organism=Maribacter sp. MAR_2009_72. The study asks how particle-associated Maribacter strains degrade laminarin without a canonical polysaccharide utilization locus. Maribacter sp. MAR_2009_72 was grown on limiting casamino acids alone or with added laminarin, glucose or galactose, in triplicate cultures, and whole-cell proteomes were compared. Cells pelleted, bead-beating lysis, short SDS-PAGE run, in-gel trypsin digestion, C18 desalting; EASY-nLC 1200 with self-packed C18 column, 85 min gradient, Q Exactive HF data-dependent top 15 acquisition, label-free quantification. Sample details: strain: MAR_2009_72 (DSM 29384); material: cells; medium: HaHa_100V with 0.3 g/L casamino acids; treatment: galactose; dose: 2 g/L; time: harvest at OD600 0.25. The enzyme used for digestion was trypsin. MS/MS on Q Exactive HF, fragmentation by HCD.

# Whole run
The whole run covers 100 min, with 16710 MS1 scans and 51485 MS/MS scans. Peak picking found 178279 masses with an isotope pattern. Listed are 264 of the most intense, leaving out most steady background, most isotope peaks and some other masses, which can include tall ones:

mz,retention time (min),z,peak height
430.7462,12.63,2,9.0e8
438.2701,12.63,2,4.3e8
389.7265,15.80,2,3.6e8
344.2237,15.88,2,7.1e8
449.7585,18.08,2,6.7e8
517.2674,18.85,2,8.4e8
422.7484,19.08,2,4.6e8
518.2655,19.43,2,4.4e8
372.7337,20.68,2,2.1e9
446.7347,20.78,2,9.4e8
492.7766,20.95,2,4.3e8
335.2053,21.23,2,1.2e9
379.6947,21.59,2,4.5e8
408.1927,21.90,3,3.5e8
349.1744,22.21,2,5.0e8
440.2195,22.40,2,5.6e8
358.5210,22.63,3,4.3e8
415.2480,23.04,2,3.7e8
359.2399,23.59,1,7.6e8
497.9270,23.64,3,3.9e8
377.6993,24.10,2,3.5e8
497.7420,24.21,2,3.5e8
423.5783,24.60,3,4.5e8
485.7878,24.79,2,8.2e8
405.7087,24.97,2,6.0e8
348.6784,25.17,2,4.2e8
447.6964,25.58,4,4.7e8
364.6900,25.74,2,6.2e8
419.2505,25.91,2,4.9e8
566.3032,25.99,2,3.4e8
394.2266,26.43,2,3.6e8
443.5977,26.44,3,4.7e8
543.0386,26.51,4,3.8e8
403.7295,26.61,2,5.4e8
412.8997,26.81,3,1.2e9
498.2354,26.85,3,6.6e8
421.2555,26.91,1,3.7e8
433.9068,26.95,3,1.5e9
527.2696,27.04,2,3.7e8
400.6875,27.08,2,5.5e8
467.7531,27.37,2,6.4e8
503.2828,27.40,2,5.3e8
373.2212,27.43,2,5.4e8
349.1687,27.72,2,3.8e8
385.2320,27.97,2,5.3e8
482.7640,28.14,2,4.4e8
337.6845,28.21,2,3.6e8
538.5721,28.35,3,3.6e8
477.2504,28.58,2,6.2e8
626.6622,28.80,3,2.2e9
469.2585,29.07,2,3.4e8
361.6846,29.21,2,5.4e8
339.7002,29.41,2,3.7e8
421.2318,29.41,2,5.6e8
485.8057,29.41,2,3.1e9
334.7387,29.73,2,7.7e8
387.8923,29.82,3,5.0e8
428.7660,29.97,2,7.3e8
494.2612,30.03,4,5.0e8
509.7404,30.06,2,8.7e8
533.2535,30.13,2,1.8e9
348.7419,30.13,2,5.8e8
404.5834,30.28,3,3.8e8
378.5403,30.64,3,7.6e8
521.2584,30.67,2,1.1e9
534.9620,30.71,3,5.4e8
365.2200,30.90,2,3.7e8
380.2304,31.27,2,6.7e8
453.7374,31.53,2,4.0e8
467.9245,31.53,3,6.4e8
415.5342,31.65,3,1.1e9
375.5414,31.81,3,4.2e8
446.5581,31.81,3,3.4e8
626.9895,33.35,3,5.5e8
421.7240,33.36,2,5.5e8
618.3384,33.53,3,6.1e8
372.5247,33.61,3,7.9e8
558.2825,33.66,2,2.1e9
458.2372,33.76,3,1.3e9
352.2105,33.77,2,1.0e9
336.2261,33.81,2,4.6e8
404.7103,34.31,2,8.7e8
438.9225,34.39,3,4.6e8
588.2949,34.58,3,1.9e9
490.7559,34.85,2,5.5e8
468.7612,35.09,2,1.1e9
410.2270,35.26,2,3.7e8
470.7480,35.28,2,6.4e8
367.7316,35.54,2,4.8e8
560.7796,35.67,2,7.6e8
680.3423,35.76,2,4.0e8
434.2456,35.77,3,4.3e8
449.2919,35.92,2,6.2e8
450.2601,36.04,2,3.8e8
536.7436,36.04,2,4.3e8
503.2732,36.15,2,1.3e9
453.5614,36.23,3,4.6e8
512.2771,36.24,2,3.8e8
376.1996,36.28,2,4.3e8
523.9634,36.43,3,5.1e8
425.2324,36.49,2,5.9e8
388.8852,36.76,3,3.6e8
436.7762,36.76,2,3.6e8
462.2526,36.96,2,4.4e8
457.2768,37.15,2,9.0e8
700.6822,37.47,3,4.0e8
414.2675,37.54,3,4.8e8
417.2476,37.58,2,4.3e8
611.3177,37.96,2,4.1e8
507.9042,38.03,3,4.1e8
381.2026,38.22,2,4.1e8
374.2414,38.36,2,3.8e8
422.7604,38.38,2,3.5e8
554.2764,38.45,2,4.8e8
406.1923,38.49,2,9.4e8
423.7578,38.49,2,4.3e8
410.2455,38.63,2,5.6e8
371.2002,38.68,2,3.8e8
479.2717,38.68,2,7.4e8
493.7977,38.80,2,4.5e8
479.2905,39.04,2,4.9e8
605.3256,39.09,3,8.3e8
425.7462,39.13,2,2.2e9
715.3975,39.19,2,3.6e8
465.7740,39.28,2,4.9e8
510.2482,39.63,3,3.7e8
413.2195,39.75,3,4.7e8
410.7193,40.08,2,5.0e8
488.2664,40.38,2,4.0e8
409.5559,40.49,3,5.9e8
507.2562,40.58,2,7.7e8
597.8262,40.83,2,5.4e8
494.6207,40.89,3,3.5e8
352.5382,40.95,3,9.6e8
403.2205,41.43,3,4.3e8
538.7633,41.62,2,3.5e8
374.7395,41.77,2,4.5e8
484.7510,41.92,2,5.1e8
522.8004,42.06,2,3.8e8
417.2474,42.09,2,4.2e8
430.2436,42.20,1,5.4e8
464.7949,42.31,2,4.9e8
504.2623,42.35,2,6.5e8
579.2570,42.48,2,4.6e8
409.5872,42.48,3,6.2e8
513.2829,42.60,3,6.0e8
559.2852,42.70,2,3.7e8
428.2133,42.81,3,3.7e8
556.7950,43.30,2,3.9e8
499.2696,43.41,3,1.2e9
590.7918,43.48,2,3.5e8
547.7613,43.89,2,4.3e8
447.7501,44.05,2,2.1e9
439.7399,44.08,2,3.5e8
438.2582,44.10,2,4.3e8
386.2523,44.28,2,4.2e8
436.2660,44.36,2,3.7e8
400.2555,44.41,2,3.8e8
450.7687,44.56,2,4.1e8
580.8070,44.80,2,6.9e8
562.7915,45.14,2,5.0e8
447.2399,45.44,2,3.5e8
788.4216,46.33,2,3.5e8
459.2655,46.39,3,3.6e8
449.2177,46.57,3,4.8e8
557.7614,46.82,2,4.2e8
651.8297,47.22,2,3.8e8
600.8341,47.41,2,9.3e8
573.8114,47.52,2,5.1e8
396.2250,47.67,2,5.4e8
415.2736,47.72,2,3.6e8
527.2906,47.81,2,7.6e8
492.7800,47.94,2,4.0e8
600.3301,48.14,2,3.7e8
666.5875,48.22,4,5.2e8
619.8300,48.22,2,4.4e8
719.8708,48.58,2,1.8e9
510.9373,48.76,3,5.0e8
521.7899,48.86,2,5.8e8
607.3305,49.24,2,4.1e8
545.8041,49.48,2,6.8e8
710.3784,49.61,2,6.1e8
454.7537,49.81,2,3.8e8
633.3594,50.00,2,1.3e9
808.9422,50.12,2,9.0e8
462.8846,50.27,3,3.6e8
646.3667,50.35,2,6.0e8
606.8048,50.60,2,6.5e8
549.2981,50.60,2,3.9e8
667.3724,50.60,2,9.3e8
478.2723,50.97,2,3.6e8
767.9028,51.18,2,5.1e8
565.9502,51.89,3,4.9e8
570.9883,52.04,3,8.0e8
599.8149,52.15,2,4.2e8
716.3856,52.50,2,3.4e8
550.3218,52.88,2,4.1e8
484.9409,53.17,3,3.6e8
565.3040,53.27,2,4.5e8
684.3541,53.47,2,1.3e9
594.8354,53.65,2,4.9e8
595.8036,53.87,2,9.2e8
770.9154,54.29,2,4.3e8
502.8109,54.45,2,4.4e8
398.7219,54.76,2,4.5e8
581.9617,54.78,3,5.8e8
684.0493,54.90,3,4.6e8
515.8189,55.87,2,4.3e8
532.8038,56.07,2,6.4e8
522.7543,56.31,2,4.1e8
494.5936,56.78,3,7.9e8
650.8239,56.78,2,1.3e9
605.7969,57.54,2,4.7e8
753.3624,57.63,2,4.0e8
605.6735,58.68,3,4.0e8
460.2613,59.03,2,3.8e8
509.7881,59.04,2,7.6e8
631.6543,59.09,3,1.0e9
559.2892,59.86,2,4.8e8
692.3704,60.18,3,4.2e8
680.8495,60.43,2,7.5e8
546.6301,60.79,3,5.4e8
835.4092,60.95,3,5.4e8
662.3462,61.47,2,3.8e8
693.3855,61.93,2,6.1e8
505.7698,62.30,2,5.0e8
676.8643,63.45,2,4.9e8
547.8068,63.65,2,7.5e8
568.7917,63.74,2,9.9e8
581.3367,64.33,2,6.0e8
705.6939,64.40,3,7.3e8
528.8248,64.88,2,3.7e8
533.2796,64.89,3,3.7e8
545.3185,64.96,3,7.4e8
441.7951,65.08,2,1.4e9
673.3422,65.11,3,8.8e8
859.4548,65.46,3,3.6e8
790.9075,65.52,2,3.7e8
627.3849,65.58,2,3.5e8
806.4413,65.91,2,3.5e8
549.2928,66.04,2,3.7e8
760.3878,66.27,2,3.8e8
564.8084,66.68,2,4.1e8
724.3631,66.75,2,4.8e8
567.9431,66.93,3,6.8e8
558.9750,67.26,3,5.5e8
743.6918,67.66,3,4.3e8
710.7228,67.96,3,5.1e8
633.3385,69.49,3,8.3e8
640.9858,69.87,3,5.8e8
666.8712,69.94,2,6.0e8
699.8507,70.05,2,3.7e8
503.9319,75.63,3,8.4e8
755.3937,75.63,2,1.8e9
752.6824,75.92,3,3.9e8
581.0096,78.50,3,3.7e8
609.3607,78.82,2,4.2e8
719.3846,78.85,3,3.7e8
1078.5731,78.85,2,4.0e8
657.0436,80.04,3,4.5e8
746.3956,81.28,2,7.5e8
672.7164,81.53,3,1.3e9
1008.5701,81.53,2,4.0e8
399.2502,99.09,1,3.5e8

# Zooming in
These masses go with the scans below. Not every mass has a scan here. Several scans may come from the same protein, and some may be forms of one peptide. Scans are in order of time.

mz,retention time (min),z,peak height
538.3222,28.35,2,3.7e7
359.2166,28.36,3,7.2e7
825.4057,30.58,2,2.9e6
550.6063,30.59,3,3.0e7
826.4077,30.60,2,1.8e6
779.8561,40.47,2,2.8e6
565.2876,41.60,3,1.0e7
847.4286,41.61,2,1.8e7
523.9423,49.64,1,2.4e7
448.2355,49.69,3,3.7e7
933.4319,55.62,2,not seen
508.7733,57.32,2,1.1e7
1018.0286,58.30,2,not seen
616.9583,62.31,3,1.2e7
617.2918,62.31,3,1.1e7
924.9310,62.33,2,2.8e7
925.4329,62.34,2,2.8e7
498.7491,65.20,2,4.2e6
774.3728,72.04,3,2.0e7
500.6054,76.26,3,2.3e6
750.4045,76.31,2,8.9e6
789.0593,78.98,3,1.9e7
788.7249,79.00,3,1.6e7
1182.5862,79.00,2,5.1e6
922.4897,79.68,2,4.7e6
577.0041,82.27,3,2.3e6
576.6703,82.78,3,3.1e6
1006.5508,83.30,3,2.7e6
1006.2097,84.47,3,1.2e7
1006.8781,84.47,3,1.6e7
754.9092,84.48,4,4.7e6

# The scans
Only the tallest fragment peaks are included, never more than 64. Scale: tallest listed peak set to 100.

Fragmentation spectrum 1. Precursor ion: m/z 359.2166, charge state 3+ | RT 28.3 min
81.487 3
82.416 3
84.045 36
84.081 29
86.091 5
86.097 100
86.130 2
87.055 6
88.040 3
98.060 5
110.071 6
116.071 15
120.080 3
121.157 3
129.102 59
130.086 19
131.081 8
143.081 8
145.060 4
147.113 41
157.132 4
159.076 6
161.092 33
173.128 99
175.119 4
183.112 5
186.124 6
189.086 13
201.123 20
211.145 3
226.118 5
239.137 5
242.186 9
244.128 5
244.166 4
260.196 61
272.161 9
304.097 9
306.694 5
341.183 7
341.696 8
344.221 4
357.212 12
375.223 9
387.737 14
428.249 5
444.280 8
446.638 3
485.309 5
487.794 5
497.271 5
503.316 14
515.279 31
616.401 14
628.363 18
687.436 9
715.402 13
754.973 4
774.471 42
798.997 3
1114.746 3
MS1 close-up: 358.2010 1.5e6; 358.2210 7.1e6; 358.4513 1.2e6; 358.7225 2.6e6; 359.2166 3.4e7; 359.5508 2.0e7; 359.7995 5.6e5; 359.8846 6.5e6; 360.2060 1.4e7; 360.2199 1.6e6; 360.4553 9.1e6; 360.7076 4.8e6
Proposed peptide: TSISAIKDIK 99%
Fragment annotation: y1 147.11 | y2 260.20 | y3 375.22 | y4 503.32 | y5 616.40 | y6 687.44 | y6(2+) 344.22 | y7 774.47 | y7(2+) 387.74 | y8(2+) 444.28 | y9(2+) 487.79 | b2 189.09 | y1-H2O 129.10 | y1-NH3 130.09 | y2-H2O 242.19 | y3-H2O 357.21 | y4-H2O 485.31 | a2 161.09 | internal SA-CO 131.08 | internal SA 159.08 | internal SI-CO 173.13 | internal SI-H2O 183.11 | internal SI 201.12 | internal KD 244.13 | internal ISA 272.16 | internal AIKD 428.25 | Imm-K-NH3 84.08 | Imm-L/I 86.10 | Imm-D 88.04

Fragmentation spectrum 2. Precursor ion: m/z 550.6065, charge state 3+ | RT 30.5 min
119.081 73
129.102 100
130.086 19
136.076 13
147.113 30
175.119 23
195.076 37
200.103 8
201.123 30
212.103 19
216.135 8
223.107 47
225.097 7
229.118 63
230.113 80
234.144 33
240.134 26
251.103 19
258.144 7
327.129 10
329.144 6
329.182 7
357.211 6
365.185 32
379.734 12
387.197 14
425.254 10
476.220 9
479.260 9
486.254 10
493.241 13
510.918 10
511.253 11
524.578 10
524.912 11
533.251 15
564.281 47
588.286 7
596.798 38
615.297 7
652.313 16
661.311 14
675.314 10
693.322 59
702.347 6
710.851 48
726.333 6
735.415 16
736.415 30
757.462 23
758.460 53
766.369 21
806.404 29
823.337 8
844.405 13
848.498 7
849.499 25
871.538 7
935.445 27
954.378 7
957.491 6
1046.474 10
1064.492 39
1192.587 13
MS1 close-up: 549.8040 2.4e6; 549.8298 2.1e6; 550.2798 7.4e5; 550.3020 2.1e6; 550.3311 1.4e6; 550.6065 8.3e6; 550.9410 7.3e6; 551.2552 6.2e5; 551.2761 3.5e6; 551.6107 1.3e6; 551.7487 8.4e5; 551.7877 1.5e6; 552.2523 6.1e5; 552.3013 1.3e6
Proposed peptide: TQVEKEELEAQMSK 99%
Fragment annotation: y1 147.11 | y2 234.14 | y3 365.19 | y4 493.24 | y5 564.28 | y6 693.32 | y7 806.40 | y8 935.45 | y9 1064.49 | y10 1192.59 | y10(2+) 596.80 | y12(2+) 710.85 | b2 230.11 | b3 329.18 | b7 844.41 | b8 957.49 | y1-H2O 129.10 | y1-NH3 130.09 | y2-H2O 216.14 | y4-NH3 476.22 | y6-H2O 675.31 | y9-H2O 1046.47 | y10-NH3(2+) 588.29 | y11-H2O(2+) 652.31 | y13-NH3(2+) 766.37 | b2-H2O 212.10 | internal AQ 200.10 | internal VE-CO 201.12 | internal VE 229.12 | internal EK-H2O 240.13 | internal EK 258.14 | internal EAQ 329.14 | internal VEK 357.21 | internal VEKE 486.25

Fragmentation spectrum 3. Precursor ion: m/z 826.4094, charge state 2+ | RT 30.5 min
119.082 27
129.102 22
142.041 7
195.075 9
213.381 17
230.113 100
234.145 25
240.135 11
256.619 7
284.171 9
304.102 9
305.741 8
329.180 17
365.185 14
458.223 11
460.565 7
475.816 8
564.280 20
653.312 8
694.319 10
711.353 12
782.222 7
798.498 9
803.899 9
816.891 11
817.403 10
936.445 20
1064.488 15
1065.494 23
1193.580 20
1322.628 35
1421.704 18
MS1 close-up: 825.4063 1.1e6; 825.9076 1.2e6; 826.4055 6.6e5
Proposed peptide: TQVEKEELEAQMSK isolated at M+2 98%
Fragment annotation: y2 234.15 | y3 365.19 | y5 564.28 | y9 1064.49 | b2 230.11 | b3 329.18 | b4 458.22 | y1-H2O 129.10 | p-NH3(2+) 816.89 | y9 isotope 1065.49

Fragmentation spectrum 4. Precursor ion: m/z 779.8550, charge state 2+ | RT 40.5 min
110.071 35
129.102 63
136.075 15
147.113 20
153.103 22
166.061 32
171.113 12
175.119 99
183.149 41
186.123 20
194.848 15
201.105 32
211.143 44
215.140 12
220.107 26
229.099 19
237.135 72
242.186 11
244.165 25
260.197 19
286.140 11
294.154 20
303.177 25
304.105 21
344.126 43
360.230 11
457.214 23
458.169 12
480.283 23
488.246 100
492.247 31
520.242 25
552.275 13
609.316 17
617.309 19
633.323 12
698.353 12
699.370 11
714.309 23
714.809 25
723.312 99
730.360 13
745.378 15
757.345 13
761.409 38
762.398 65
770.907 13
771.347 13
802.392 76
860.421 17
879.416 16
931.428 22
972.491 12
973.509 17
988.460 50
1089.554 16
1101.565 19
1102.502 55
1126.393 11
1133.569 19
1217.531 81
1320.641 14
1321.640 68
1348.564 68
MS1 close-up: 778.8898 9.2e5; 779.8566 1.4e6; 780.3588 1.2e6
Proposed peptide: LPMDNGEGQQWQR 99%
Fragment annotation: y1 175.12 | y2 303.18 | y4 617.31 | y5 745.38 | y6 802.39 | y7 931.43 | y8 988.46 | y9 1102.50 | y10 1217.53 | y11 1348.56 | y12(2+) 723.31 | b2 211.14 | b4 457.21 | y12-H2O(2+) 714.31 | y12-NH3(2+) 714.81 | a2 183.15 | p-NH3(2+) 771.35 | internal PM-CO 201.11 | internal PM 229.10 | internal PMD 344.13 | internal PMDN 458.17

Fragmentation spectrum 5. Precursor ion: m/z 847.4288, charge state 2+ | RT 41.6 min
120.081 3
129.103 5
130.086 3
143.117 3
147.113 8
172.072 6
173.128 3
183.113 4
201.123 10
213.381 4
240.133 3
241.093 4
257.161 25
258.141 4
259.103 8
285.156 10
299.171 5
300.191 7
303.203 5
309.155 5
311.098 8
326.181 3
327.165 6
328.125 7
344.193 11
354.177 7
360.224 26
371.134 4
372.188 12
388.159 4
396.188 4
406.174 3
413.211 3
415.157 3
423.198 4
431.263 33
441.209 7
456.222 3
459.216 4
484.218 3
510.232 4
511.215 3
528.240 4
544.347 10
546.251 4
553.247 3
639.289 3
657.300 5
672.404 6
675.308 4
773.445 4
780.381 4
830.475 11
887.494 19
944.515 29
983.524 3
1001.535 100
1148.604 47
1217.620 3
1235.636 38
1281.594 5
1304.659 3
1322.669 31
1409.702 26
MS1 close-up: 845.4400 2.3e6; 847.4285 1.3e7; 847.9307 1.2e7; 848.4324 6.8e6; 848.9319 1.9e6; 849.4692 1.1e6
Proposed peptide: GGGLSSSFGGGGTQIAGGVK 99%
Fragment annotation: y1 147.11 | y3 303.20 | y4 360.22 | y5 431.26 | y6 544.35 | y7 672.40 | y8 773.45 | y9 830.48 | y10 887.49 | y11 944.52 | y12 1001.54 | y13 1148.60 | y14 1235.64 | y15 1322.67 | y16 1409.70 | b3 172.07 | b4 285.16 | b5 372.19 | b6 459.22 | b7 546.25 | y1-H2O 129.10 | y1-NH3 130.09 | y12-H2O 983.52 | y14-H2O 1217.62 | y15-H2O 1304.66 | b5-H2O 354.18 | b6-H2O 441.21 | b7-H2O 528.24 | b8-H2O 675.31 | a4 257.16 | a5 344.19 | internal LS-CO 173.13 | internal LS-H2O 183.11 | internal LS 201.12 | internal IAGG 299.17 | Imm-F 120.08

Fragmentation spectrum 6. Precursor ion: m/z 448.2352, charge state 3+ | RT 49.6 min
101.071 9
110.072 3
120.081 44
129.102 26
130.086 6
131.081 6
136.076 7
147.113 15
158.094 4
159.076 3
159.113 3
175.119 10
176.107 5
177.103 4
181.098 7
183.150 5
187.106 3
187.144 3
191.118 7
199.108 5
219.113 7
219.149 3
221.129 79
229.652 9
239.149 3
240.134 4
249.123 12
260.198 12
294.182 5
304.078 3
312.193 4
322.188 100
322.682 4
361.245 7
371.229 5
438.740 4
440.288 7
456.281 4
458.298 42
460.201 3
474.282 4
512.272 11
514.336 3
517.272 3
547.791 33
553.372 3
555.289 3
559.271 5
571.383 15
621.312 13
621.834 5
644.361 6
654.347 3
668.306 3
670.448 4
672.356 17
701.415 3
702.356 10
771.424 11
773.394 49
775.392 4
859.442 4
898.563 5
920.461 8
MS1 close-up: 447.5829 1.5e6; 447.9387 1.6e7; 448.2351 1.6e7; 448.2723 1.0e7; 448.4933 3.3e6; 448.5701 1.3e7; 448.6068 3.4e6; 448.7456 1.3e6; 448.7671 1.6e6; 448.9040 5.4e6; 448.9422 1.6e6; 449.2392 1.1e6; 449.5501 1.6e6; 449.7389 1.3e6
Proposed peptide: TFAFVRPSDFR 95%
Fragment annotation: y1 175.12 | y2 322.19 | y3(2+) 219.11 | y7(2+) 438.74 | y8(2+) 512.27 | y9(2+) 547.79 | b2 249.12 | y1-NH3 158.09 | y7-NH3 859.44 | a2 221.13 | internal AFVR 474.28 | Imm-F 120.08
Another precursor seems to contribute: VSEKDLVLPTLK/3 at m/z 447.94, with y1 147.11 | b2 187.11 | y2 260.20 | y3 361.25 | y4 458.30 | b5 559.27 | y5 571.38 | y6 670.45 | b6 672.36 | b7 771.42 | y8 898.56

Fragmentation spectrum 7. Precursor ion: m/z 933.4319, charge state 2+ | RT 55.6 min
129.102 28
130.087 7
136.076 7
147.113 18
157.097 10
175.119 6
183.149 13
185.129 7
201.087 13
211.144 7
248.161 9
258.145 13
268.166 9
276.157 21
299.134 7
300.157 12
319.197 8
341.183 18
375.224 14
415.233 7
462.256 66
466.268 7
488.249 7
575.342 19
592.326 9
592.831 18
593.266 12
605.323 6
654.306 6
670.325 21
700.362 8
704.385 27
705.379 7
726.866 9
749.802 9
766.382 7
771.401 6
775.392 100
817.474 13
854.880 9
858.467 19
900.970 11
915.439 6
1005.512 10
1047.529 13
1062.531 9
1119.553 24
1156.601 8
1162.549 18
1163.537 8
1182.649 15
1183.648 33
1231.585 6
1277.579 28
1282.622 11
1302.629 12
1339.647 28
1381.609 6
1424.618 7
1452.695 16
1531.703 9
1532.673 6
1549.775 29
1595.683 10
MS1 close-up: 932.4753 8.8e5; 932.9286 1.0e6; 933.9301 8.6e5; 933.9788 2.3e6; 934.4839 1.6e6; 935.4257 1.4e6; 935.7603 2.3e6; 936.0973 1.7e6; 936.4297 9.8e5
Proposed peptide: GVLGNM[Oxidation]DDDDIEISVEK isolated at M+1 99%
Fragment annotation: y1 147.11 | y2 276.16 | y3 375.22 | y4 462.26 | y5 575.34 | y6 704.39 | y7 817.47 | y9 1047.53 | y10 1162.55 | y11 1277.58 | y12 1424.62 | y14 1595.68 | y15(2+) 854.88 | b2 157.10 | y1-NH3 130.09 | y2-H2O 258.15 | a2 129.10

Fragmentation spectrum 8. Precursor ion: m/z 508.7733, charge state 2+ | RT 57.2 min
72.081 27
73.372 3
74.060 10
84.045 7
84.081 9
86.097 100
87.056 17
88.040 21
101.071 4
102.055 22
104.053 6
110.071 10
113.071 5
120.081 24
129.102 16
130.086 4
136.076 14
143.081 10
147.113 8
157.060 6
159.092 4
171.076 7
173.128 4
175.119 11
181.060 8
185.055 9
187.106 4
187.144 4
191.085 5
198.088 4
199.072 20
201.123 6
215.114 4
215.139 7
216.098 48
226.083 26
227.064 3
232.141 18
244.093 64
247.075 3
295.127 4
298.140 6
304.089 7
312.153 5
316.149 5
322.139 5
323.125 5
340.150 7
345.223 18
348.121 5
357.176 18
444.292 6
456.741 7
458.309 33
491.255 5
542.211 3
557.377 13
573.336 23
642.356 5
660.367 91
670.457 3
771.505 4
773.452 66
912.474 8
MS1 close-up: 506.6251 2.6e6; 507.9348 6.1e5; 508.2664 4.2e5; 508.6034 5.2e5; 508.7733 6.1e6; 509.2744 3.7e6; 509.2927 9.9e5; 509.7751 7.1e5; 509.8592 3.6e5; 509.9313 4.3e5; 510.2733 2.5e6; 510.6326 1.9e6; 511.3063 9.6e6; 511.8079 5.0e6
Proposed peptide: NELSDLIGR 99%
Fragment annotation: y1 175.12 | y2 232.14 | y3 345.22 | y4 458.31 | y5 573.34 | y6 660.37 | y7 773.45 | b2 244.09 | b3 357.18 | y2-NH3 215.11 | y6-H2O 642.36 | b2-H2O 226.08 | b2-NH3 227.06 | b3-NH3 340.15 | b5-NH3 542.21 | a1 87.06 | a2 216.10 | internal LS-CO 173.13 | internal LS 201.12 | internal LSD-H2O 298.14 | internal LSD 316.15 | Imm-E-H2O 84.05 | Imm-L/I 86.10 | Imm-D 88.04 | Imm-E 102.06

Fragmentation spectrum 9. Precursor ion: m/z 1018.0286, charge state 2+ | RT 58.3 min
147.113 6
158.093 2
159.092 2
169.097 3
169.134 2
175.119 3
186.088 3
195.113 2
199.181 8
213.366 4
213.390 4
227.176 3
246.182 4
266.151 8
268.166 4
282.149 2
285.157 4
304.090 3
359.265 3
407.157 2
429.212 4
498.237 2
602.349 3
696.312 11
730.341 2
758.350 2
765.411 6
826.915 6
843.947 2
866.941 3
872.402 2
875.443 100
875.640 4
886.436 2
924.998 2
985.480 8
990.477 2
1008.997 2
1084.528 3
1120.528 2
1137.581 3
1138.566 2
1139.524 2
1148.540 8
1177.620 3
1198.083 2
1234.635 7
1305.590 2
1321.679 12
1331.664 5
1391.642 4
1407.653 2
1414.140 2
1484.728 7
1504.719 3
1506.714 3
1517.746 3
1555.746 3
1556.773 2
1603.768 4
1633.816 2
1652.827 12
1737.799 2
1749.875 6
Proposed peptide: VSVPPAYSGGQNIYNELVK 99%
Fragment annotation: y1 147.11 | y2 246.18 | y3 359.27 | y5 602.35 | y6 765.41 | y10 1177.62 | y11 1234.64 | y12 1321.68 | y13 1484.73 | y15 1652.83 | y15(2+) 826.92 | y16 1749.88 | y16(2+) 875.44 | y16-NH3(2+) 866.94 | b2-H2O 169.10 | b3-H2O 268.17 | internal GQ-CO 158.09 | internal GQ 186.09 | internal PP 195.11 | internal PPA 266.15 | internal YNE 407.16 | internal PPAY 429.21

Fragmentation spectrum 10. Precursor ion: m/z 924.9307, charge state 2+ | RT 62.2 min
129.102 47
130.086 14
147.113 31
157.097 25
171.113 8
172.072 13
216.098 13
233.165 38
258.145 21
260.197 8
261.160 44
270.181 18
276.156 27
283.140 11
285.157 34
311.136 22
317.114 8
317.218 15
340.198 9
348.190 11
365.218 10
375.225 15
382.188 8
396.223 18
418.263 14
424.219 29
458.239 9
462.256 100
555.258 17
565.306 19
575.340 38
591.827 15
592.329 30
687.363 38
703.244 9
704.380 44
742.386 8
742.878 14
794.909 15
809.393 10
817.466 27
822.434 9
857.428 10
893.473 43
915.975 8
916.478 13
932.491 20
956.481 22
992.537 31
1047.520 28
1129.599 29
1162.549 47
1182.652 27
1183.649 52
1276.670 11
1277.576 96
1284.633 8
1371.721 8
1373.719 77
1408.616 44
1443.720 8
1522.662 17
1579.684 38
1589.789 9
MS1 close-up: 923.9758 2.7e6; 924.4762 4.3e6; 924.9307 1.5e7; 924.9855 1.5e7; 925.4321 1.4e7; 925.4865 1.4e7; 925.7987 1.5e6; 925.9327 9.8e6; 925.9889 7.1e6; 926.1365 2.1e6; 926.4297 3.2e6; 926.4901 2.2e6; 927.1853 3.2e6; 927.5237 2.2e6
Proposed peptide: GVLGNMDDDDIEISVEK 99%
Fragment annotation: y1 147.11 | y2 276.16 | y3 375.23 | y4 462.26 | y5 575.34 | y6 704.38 | y7 817.47 | y8 932.49 | y9 1047.52 | y10 1162.55 | y11 1277.58 | y12 1408.62 | y13 1522.66 | y14 1579.68 | b2 157.10 | b3 270.18 | y1-NH3 130.09 | y2-H2O 258.15 | y8-NH3(2+) 458.24 | b5-NH3 424.22 | b6-NH3 555.26 | a2 129.10 | internal LG 171.11 | internal GN 172.07 | internal LGN 285.16
Another precursor seems to contribute: FLSQPFHVAEQFTGLK/2 at m/z 924.99, with y2 260.20 | b2 261.16 | y3 317.22 | b3 348.19 | y4 418.26 | y7 822.43 | b7 857.43 | y8 893.47 | y9 992.54 | y10 1129.60 | y11 1276.67 | b11 1284.63 | y12 1373.72

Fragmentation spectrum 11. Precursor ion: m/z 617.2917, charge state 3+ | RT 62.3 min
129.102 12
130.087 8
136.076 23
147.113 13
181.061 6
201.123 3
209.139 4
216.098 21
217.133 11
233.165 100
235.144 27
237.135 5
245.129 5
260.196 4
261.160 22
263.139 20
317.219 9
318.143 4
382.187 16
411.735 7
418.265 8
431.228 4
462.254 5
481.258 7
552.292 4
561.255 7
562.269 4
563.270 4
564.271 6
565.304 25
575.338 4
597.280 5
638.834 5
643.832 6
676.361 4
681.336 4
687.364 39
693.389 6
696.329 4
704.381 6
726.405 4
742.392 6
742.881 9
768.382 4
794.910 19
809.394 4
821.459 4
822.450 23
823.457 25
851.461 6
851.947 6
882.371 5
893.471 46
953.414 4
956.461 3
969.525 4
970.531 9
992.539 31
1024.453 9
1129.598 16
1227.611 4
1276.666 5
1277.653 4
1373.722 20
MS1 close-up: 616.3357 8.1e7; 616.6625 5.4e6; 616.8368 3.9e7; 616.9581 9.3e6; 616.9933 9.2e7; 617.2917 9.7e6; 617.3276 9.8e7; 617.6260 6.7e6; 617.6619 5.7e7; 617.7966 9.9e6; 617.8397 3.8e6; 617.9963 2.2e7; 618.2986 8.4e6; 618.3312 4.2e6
Proposed peptide: GVLGNMDDDDIEISVEK isolated at M+1 90%
Fragment annotation: y1 147.11 | y4 462.25 | y5 575.34 | y6 704.38 | y1-NH3 130.09 | y6-NH3 687.36 | a2 129.10

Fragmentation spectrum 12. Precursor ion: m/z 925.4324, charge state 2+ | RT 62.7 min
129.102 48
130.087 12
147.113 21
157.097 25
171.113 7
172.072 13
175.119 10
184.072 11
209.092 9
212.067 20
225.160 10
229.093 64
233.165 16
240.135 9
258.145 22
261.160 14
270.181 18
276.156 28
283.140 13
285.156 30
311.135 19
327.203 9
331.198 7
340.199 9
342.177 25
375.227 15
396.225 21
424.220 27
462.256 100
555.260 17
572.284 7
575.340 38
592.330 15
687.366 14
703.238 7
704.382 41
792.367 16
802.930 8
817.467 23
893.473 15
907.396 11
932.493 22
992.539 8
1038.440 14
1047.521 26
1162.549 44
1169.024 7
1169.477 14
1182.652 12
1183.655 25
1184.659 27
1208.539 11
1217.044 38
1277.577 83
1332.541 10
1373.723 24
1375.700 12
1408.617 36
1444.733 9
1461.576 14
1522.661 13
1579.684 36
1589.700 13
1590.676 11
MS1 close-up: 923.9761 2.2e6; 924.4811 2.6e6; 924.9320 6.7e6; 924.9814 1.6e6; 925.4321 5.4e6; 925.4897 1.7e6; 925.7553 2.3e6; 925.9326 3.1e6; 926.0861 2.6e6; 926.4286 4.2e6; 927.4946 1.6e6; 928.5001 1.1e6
Proposed peptide: GVLGNMDDDDIEISVEK isolated at M+1 99%
Fragment annotation: y1 147.11 | y2 276.16 | y3 375.23 | y4 462.26 | y5 575.34 | y6 704.38 | y7 817.47 | y8 932.49 | y9 1047.52 | y10 1162.55 | y11 1277.58 | y12 1408.62 | y13 1522.66 | y14 1579.68 | b2 157.10 | b3 270.18 | b4 327.20 | b6 572.28 | y1-NH3 130.09 | y2-H2O 258.15 | b5-NH3 424.22 | b6-NH3 555.26 | a2 129.10 | internal LG 171.11 | internal GN 172.07 | internal LGN 285.16

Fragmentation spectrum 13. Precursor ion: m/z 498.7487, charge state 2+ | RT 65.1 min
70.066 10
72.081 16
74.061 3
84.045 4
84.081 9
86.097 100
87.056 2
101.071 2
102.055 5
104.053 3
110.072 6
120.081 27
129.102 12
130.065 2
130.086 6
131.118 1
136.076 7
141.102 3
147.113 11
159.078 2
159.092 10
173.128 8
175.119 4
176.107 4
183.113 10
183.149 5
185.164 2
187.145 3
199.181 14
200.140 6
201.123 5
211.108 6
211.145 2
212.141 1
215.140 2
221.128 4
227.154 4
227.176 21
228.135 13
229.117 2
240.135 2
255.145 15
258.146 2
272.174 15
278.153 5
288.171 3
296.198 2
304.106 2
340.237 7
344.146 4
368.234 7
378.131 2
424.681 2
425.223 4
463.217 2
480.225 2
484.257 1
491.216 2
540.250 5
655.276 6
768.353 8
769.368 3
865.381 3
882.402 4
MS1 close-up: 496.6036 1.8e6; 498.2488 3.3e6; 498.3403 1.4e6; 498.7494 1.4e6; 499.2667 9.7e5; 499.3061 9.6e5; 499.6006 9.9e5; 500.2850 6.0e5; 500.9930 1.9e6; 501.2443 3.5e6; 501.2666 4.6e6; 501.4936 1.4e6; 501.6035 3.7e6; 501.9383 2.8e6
Proposed peptide: LNLDDFMK isolated at M+1 99%
Fragment annotation: y1 147.11 | y2 278.15 | y3 425.22 | y4 540.25 | y5 655.28 | y6 768.35 | y7 882.40 | b2 228.14 | y1-H2O 129.10 | y1-NH3 130.09 | y7-NH3 865.38 | b2-NH3 211.11 | a2 200.14 | internal LD-CO 201.12 | internal LD 229.12 | internal LDD 344.15 | internal DDF 378.13 | internal LDDF 491.22 | Imm-K-NH3 84.08 | Imm-L/I 86.10 | Imm-N 87.06 | Imm-M 104.05 | Imm-F 120.08

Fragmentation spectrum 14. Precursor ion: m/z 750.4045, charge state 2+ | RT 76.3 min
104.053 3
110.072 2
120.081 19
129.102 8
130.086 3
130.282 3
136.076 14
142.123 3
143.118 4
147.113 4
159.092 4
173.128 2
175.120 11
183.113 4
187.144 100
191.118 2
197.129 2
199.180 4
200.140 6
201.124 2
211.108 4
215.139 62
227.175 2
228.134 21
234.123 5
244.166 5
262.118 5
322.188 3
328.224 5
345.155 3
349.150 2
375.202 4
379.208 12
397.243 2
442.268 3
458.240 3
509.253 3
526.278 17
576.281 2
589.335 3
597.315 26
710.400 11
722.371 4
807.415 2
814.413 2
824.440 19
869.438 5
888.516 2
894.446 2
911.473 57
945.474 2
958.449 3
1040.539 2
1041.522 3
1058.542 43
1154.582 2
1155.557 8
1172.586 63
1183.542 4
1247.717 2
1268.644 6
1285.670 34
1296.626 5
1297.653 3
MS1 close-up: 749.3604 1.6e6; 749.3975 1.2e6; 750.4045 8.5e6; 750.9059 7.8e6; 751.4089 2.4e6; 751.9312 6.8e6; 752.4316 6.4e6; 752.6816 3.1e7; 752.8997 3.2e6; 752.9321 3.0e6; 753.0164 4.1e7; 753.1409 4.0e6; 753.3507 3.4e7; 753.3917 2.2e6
Proposed peptide: TIINFSNLAFGFR 99%
Fragment annotation: y1 175.12 | y2 322.19 | y3 379.21 | y4 526.28 | y5 597.32 | y6 710.40 | y7 824.44 | y8 911.47 | y9 1058.54 | y10 1172.59 | y11 1285.67 | b2 215.14 | b3 328.22 | b4 442.27 | b5 589.34 | y4-NH3 509.25 | y7-NH3 807.42 | y8-NH3 894.45 | y9-H2O 1040.54 | y9-NH3 1041.52 | y10-H2O 1154.58 | y10-NH3 1155.56 | y11-NH3 1268.64 | b2-H2O 197.13 | a2 187.14 | internal II-CO 199.18 | internal IN-CO 200.14 | internal II 227.18 | internal IN 228.13 | internal NF-CO 234.12 | internal NF 262.12 | internal NFS 349.15 | internal INF 375.20 | Imm-F 120.08

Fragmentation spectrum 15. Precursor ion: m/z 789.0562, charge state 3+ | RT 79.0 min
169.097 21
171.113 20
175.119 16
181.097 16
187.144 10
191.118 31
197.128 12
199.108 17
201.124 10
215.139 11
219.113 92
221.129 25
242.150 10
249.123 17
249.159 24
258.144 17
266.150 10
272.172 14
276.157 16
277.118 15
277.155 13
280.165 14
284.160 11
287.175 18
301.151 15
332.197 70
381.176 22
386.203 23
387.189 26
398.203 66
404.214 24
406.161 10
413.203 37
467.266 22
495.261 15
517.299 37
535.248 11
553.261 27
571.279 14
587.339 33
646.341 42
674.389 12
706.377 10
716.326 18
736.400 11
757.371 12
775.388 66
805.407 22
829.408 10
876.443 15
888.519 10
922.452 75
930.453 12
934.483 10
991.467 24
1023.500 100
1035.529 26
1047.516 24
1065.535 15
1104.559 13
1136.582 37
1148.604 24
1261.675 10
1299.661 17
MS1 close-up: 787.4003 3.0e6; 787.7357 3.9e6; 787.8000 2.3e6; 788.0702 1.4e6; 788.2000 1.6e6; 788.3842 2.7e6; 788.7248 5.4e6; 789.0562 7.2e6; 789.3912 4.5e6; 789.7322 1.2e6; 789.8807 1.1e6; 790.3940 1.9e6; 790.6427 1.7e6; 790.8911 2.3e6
Proposed peptide: FALYPTVDGTYLTFEELQEK isolated at M+1 99%
Fragment annotation: y2 276.16 | y3 404.21 | y4 517.30 | y5 646.34 | y6 775.39 | y7 922.45 | y8 1023.50 | y9 1136.58 | b2 219.11 | b3 332.20 | b4 495.26 | b10 1065.54 | y2-H2O 258.14 | y3-H2O 386.20 | y3-NH3 387.19 | y6-H2O 757.37 | b10-H2O 1047.52 | a2 191.12 | a4 467.27 | internal PT-CO 171.11 | internal PT-H2O 181.10 | internal LT-CO 187.14 | internal LT-H2O 197.13 | internal PT 199.11 | internal TV 201.12 | internal LT 215.14 | internal TF-CO 221.13 | internal LQ 242.15 | internal TF 249.12 | internal LY-CO 249.16 | internal FE 277.12 | internal LY 277.16 | internal FEE 406.16 | internal PTVD 413.20

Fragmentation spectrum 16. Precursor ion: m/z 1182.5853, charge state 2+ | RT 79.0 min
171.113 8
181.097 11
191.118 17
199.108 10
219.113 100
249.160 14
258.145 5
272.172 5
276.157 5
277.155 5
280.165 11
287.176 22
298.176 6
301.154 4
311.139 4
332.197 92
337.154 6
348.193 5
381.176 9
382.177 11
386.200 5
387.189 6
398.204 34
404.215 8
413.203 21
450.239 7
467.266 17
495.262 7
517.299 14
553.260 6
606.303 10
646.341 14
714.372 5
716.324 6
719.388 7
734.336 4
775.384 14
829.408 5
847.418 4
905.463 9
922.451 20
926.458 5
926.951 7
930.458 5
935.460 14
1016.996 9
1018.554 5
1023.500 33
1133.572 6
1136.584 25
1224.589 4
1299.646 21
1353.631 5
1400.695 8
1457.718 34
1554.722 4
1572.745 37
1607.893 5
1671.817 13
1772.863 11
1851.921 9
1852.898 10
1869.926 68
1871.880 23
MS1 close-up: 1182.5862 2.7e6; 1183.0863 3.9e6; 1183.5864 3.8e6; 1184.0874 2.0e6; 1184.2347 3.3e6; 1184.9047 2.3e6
Proposed peptide: FALYPTVDGTYLTFEELQEK 99%
Fragment annotation: y2 276.16 | y3 404.22 | y4 517.30 | y5 646.34 | y6 775.38 | y7 922.45 | y8 1023.50 | y9 1136.58 | y10 1299.65 | y11 1400.70 | y12 1457.72 | y13 1572.75 | y14 1671.82 | y15 1772.86 | y16 1869.93 | y16(2+) 935.46 | y17(2+) 1017.00 | b2 219.11 | b3 332.20 | b4 495.26 | y2-H2O 258.15 | y3-H2O 386.20 | y3-NH3 387.19 | y13-H2O 1554.72 | y16-NH3 1852.90 | y16-H2O(2+) 926.46 | y16-NH3(2+) 926.95 | a2 191.12 | a4 467.27 | internal PT-CO 171.11 | internal PT-H2O 181.10 | internal PT 199.11 | internal LY-CO 249.16 | internal LY 277.16 | internal PTV-H2O 280.17 | internal PTV 298.18 | internal ALY 348.19 | internal PTVD 413.20

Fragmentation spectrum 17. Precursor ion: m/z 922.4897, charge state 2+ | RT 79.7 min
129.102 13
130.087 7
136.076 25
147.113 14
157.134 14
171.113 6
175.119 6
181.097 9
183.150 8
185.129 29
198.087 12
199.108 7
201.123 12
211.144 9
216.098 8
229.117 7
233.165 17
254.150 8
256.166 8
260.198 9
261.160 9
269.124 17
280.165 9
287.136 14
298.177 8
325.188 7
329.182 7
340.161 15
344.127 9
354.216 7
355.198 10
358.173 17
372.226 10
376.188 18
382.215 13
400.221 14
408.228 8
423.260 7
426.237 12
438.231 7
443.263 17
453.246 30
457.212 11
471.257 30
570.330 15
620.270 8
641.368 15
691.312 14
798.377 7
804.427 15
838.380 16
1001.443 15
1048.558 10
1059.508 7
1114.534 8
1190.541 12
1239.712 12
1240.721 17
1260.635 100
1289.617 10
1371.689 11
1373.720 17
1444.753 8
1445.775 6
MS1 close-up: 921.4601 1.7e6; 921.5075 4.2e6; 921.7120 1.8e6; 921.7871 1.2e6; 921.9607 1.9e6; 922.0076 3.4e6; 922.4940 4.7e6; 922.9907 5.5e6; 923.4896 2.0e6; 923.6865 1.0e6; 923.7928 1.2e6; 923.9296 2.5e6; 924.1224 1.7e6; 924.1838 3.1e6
Proposed peptide: IAAGSALPDMLYAFYIK 99%
Fragment annotation: y1 147.11 | y2 260.20 | y3 423.26 | y4 570.33 | y5 641.37 | y6 804.43 | y8 1048.56 | y10 1260.64 | y11 1373.72 | y12 1444.75 | b2 185.13 | b3 256.17 | b5 400.22 | b6 471.26 | y1-H2O 129.10 | y1-NH3 130.09 | b6-H2O 453.25 | a2 157.13 | a5 372.23 | a6 443.26 | internal LP-CO 183.15 | internal AGS-H2O 198.09 | internal LP 211.14 | internal AGS 216.10 | internal AAGS 287.14 | internal GSAL 329.18 | internal PDM 344.13 | internal LPDM 457.21 | internal PDMLYA 691.31 | Imm-Y 136.08

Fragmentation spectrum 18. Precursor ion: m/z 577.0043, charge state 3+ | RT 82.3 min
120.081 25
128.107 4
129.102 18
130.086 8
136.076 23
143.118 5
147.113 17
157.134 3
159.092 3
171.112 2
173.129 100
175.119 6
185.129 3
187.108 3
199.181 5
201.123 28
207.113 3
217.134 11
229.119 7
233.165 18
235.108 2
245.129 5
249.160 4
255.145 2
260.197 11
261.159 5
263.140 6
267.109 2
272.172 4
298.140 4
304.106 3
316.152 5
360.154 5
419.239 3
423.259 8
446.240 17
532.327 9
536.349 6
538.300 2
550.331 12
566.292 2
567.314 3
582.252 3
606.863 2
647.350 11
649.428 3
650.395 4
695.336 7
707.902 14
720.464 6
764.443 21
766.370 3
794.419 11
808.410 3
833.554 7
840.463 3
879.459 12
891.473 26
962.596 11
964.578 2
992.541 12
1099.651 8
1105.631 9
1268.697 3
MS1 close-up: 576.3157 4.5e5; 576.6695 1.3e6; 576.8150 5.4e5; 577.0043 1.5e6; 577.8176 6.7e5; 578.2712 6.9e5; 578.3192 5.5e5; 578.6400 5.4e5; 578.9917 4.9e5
Proposed peptide: SLIDSLHELALLYLK isolated at M+1 99%
Fragment annotation: y1 147.11 | y2 260.20 | y3 423.26 | y4 536.35 | y5 649.43 | y6 720.46 | y7 833.55 | y8 962.60 | y9 1099.65 | y9(2+) 550.33 | y10(2+) 606.86 | y11(2+) 650.40 | y12(2+) 707.90 | y13(2+) 764.44 | b2 201.12 | y1-H2O 129.10 | y1-NH3 130.09 | a2 173.13 | internal LA-CO 157.13 | internal LA 185.13 | internal ID 229.12 | internal HE 267.11 | internal IDS-H2O 298.14 | internal IDS 316.15 | Imm-Y 136.08

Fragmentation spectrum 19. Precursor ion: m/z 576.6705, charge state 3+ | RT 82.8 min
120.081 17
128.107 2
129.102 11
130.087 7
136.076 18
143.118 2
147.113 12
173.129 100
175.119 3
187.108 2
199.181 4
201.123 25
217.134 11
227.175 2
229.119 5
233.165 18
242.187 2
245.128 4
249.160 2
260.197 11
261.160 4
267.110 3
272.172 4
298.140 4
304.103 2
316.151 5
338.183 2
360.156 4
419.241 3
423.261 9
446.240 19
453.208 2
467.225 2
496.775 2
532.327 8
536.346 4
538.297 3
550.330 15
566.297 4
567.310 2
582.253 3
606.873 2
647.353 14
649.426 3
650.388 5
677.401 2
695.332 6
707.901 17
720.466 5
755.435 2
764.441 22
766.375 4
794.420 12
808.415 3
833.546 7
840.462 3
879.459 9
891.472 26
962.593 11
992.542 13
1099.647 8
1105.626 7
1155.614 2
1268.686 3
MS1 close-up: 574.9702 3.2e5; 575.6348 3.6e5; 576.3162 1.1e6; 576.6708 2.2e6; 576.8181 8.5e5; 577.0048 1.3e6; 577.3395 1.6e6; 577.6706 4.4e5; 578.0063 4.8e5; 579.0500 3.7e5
Proposed peptide: SLIDSLHELALLYLK 99%
Fragment annotation: y1 147.11 | y2 260.20 | y3 423.26 | y4 536.35 | y5 649.43 | y6 720.47 | y7 833.55 | y8 962.59 | y9 1099.65 | y9(2+) 550.33 | y10(2+) 606.87 | y11(2+) 650.39 | y12(2+) 707.90 | y13(2+) 764.44 | b2 201.12 | y1-H2O 129.10 | y1-NH3 130.09 | y2-H2O 242.19 | y13-H2O(2+) 755.44 | a2 173.13 | internal LI-CO 199.18 | internal LI 227.18 | internal ID 229.12 | internal HE 267.11 | internal IDS-H2O 298.14 | internal IDS 316.15 | internal SLH 338.18 | internal DSLH 453.21 | internal SLHE 467.23 | Imm-Y 136.08

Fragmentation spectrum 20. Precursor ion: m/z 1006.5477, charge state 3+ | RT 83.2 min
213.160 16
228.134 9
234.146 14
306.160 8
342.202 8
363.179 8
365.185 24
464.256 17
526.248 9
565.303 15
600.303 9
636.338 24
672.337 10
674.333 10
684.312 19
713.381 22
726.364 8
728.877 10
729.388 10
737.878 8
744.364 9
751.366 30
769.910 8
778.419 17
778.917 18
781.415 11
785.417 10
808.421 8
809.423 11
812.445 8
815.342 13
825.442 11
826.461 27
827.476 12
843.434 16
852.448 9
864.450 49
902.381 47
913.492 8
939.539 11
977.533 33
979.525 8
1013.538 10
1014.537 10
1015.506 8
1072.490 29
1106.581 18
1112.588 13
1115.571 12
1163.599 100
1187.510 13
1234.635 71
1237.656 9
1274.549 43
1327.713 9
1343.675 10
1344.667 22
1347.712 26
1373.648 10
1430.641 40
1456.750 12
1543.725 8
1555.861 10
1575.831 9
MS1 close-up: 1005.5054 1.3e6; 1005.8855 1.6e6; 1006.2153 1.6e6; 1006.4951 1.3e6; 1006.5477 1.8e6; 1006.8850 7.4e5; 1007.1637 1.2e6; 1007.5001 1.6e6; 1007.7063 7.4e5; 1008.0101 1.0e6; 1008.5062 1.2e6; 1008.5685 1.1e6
Proposed peptide: LVSNGATSILKENIDLLAGEIIDATVMSK isolated at M+2 95%
Fragment annotation: y2 234.15 | y3 365.19 | y4 464.26 | y5 565.30 | y6 636.34 | y7 751.37 | y8 864.45 | y9 977.53 | y10 1106.58 | y11 1163.60 | y12 1234.64 | y13 1347.71 | y15 1575.83 | b2 213.16 | b13 1327.71 | b15(2+) 778.42 | b9-H2O 825.44 | b15-NH3(2+) 769.91 | internal NI 228.13 | internal IDL 342.20 | b15(2+) isotope 778.92

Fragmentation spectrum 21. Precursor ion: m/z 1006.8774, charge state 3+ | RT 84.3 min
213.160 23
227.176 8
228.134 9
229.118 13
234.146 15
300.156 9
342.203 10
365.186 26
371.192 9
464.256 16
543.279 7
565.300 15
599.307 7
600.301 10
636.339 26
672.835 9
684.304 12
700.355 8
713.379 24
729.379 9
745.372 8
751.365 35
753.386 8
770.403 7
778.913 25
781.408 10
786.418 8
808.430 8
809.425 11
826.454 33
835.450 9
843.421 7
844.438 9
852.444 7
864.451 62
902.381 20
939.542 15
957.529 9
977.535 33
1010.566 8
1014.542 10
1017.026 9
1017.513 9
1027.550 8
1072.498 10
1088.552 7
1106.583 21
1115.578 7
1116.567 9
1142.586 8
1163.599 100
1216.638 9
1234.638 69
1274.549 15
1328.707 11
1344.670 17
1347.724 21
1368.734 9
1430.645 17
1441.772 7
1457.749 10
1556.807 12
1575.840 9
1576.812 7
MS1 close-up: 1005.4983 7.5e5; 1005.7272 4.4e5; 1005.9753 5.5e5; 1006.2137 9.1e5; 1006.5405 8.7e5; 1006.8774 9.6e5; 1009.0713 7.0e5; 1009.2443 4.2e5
Proposed peptide: LVSN[Deamidated]GATSILKENIDLLAGEIIDATVMSK isolated at M+2 90%
Fragment annotation: y2 234.15 | y3 365.19 | y4 464.26 | y5 565.30 | y6 636.34 | y7 751.37 | y8 864.45 | y9 977.54 | y10 1106.58 | y11 1163.60 | y12 1234.64 | y13 1347.72 | y15 1575.84 | b2 213.16 | b6 543.28 | b9 844.44 | b10 957.53 | b13 1328.71 | b14 1441.77 | b15 1556.81 | b15(2+) 778.91 | b16(2+) 835.45 | y12-H2O 1216.64 | b15-NH3(2+) 770.40 | b16-H2O(2+) 826.45 | internal IL 227.18 | internal NI 228.13 | internal ID 229.12 | internal GEI 300.16 | internal IDL 342.20 | internal LAGE 371.19

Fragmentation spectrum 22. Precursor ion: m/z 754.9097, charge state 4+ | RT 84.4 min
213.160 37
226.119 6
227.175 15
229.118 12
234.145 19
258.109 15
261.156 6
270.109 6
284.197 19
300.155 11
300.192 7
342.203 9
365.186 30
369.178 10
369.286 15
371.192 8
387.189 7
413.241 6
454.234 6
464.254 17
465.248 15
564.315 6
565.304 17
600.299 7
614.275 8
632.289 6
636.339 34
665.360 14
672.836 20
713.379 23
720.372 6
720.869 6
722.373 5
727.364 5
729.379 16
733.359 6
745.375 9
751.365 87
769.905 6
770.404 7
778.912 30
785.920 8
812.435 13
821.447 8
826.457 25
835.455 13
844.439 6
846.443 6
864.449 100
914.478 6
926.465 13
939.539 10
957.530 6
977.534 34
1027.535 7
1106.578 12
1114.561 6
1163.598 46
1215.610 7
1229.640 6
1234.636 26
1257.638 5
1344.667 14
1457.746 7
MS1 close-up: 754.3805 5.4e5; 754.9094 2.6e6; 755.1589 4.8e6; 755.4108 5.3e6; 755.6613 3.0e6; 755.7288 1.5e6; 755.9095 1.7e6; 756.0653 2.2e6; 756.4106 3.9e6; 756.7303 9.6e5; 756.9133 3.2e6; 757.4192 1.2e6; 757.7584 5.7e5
Proposed peptide: LVSN[Deamidated]GATSILKENIDLLAGEIIDATVMSK 90%
Fragment annotation: y2 234.15 | y3 365.19 | y4 464.25 | y5 565.30 | y6 636.34 | y7 751.37 | y8 864.45 | y9 977.53 | y10 1106.58 | y11 1163.60 | y12 1234.64 | b2 213.16 | b3 300.19 | b9 844.44 | b10 957.53 | b15(2+) 778.91 | b16(2+) 835.46 | y7-H2O 733.36 | y8-H2O 846.44 | y13-H2O(2+) 665.36 | b5-H2O 454.23 | b15-H2O(2+) 769.91 | b15-NH3(2+) 770.40 | b16-H2O(2+) 826.46 | internal IL 227.18 | internal ID 229.12 | internal AGE 258.11 | internal GEI 300.16 | internal IDL 342.20 | internal LAGE 371.19 | internal DATV 387.19 | internal DLLA 413.24

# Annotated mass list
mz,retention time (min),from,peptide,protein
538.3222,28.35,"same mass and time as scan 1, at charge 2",TSISAIKDIK,-
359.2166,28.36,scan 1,TSISAIKDIK,-
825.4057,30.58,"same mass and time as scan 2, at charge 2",TQVEKEELEAQMSK,-
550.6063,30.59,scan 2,TQVEKEELEAQMSK,-
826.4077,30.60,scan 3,TQVEKEELEAQMSK isolated at M+2,-
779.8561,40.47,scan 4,LPMDNGEGQQWQR,-
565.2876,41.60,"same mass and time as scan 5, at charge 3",GGGLSSSFGGGGTQIAGGVK,-
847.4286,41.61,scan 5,GGGLSSSFGGGGTQIAGGVK,-
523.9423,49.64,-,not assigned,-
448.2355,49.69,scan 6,TFAFVRPSDFR,-
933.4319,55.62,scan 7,GVLGNM[Oxidation]DDDDIEISVEK isolated at M+1,-
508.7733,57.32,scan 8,NELSDLIGR,-
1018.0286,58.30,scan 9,VSVPPAYSGGQNIYNELVK,-
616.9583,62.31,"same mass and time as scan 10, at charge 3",GVLGNMDDDDIEISVEK,-
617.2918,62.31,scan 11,GVLGNMDDDDIEISVEK isolated at M+1,-
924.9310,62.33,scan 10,GVLGNMDDDDIEISVEK,-
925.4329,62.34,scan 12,GVLGNMDDDDIEISVEK isolated at M+1,-
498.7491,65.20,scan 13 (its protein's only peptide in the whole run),LNLDDFMK isolated at M+1,"Predicted metalloprotease, contains C-terminal PDZ domain (A0ABY0UZ43) (rests on one peptide)"
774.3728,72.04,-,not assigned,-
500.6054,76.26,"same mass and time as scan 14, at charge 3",TIINFSNLAFGFR,-
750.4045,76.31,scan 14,TIINFSNLAFGFR,-
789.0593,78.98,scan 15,FALYPTVDGTYLTFEELQEK isolated at M+1,-
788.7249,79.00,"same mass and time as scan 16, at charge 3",FALYPTVDGTYLTFEELQEK,-
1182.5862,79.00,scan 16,FALYPTVDGTYLTFEELQEK,-
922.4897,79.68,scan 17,IAAGSALPDMLYAFYIK,-
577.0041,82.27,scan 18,SLIDSLHELALLYLK isolated at M+1,-
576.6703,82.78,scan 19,SLIDSLHELALLYLK,-
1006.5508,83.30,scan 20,LVSNGATSILKENIDLLAGEIIDATVMSK isolated at M+2,-
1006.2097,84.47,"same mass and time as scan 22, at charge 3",LVSN[Deamidated]GATSILKENIDLLAGEIIDATVMSK,-
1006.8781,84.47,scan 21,LVSN[Deamidated]GATSILKENIDLLAGEIIDATVMSK isolated at M+2,-
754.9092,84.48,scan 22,LVSN[Deamidated]GATSILKENIDLLAGEIIDATVMSK,-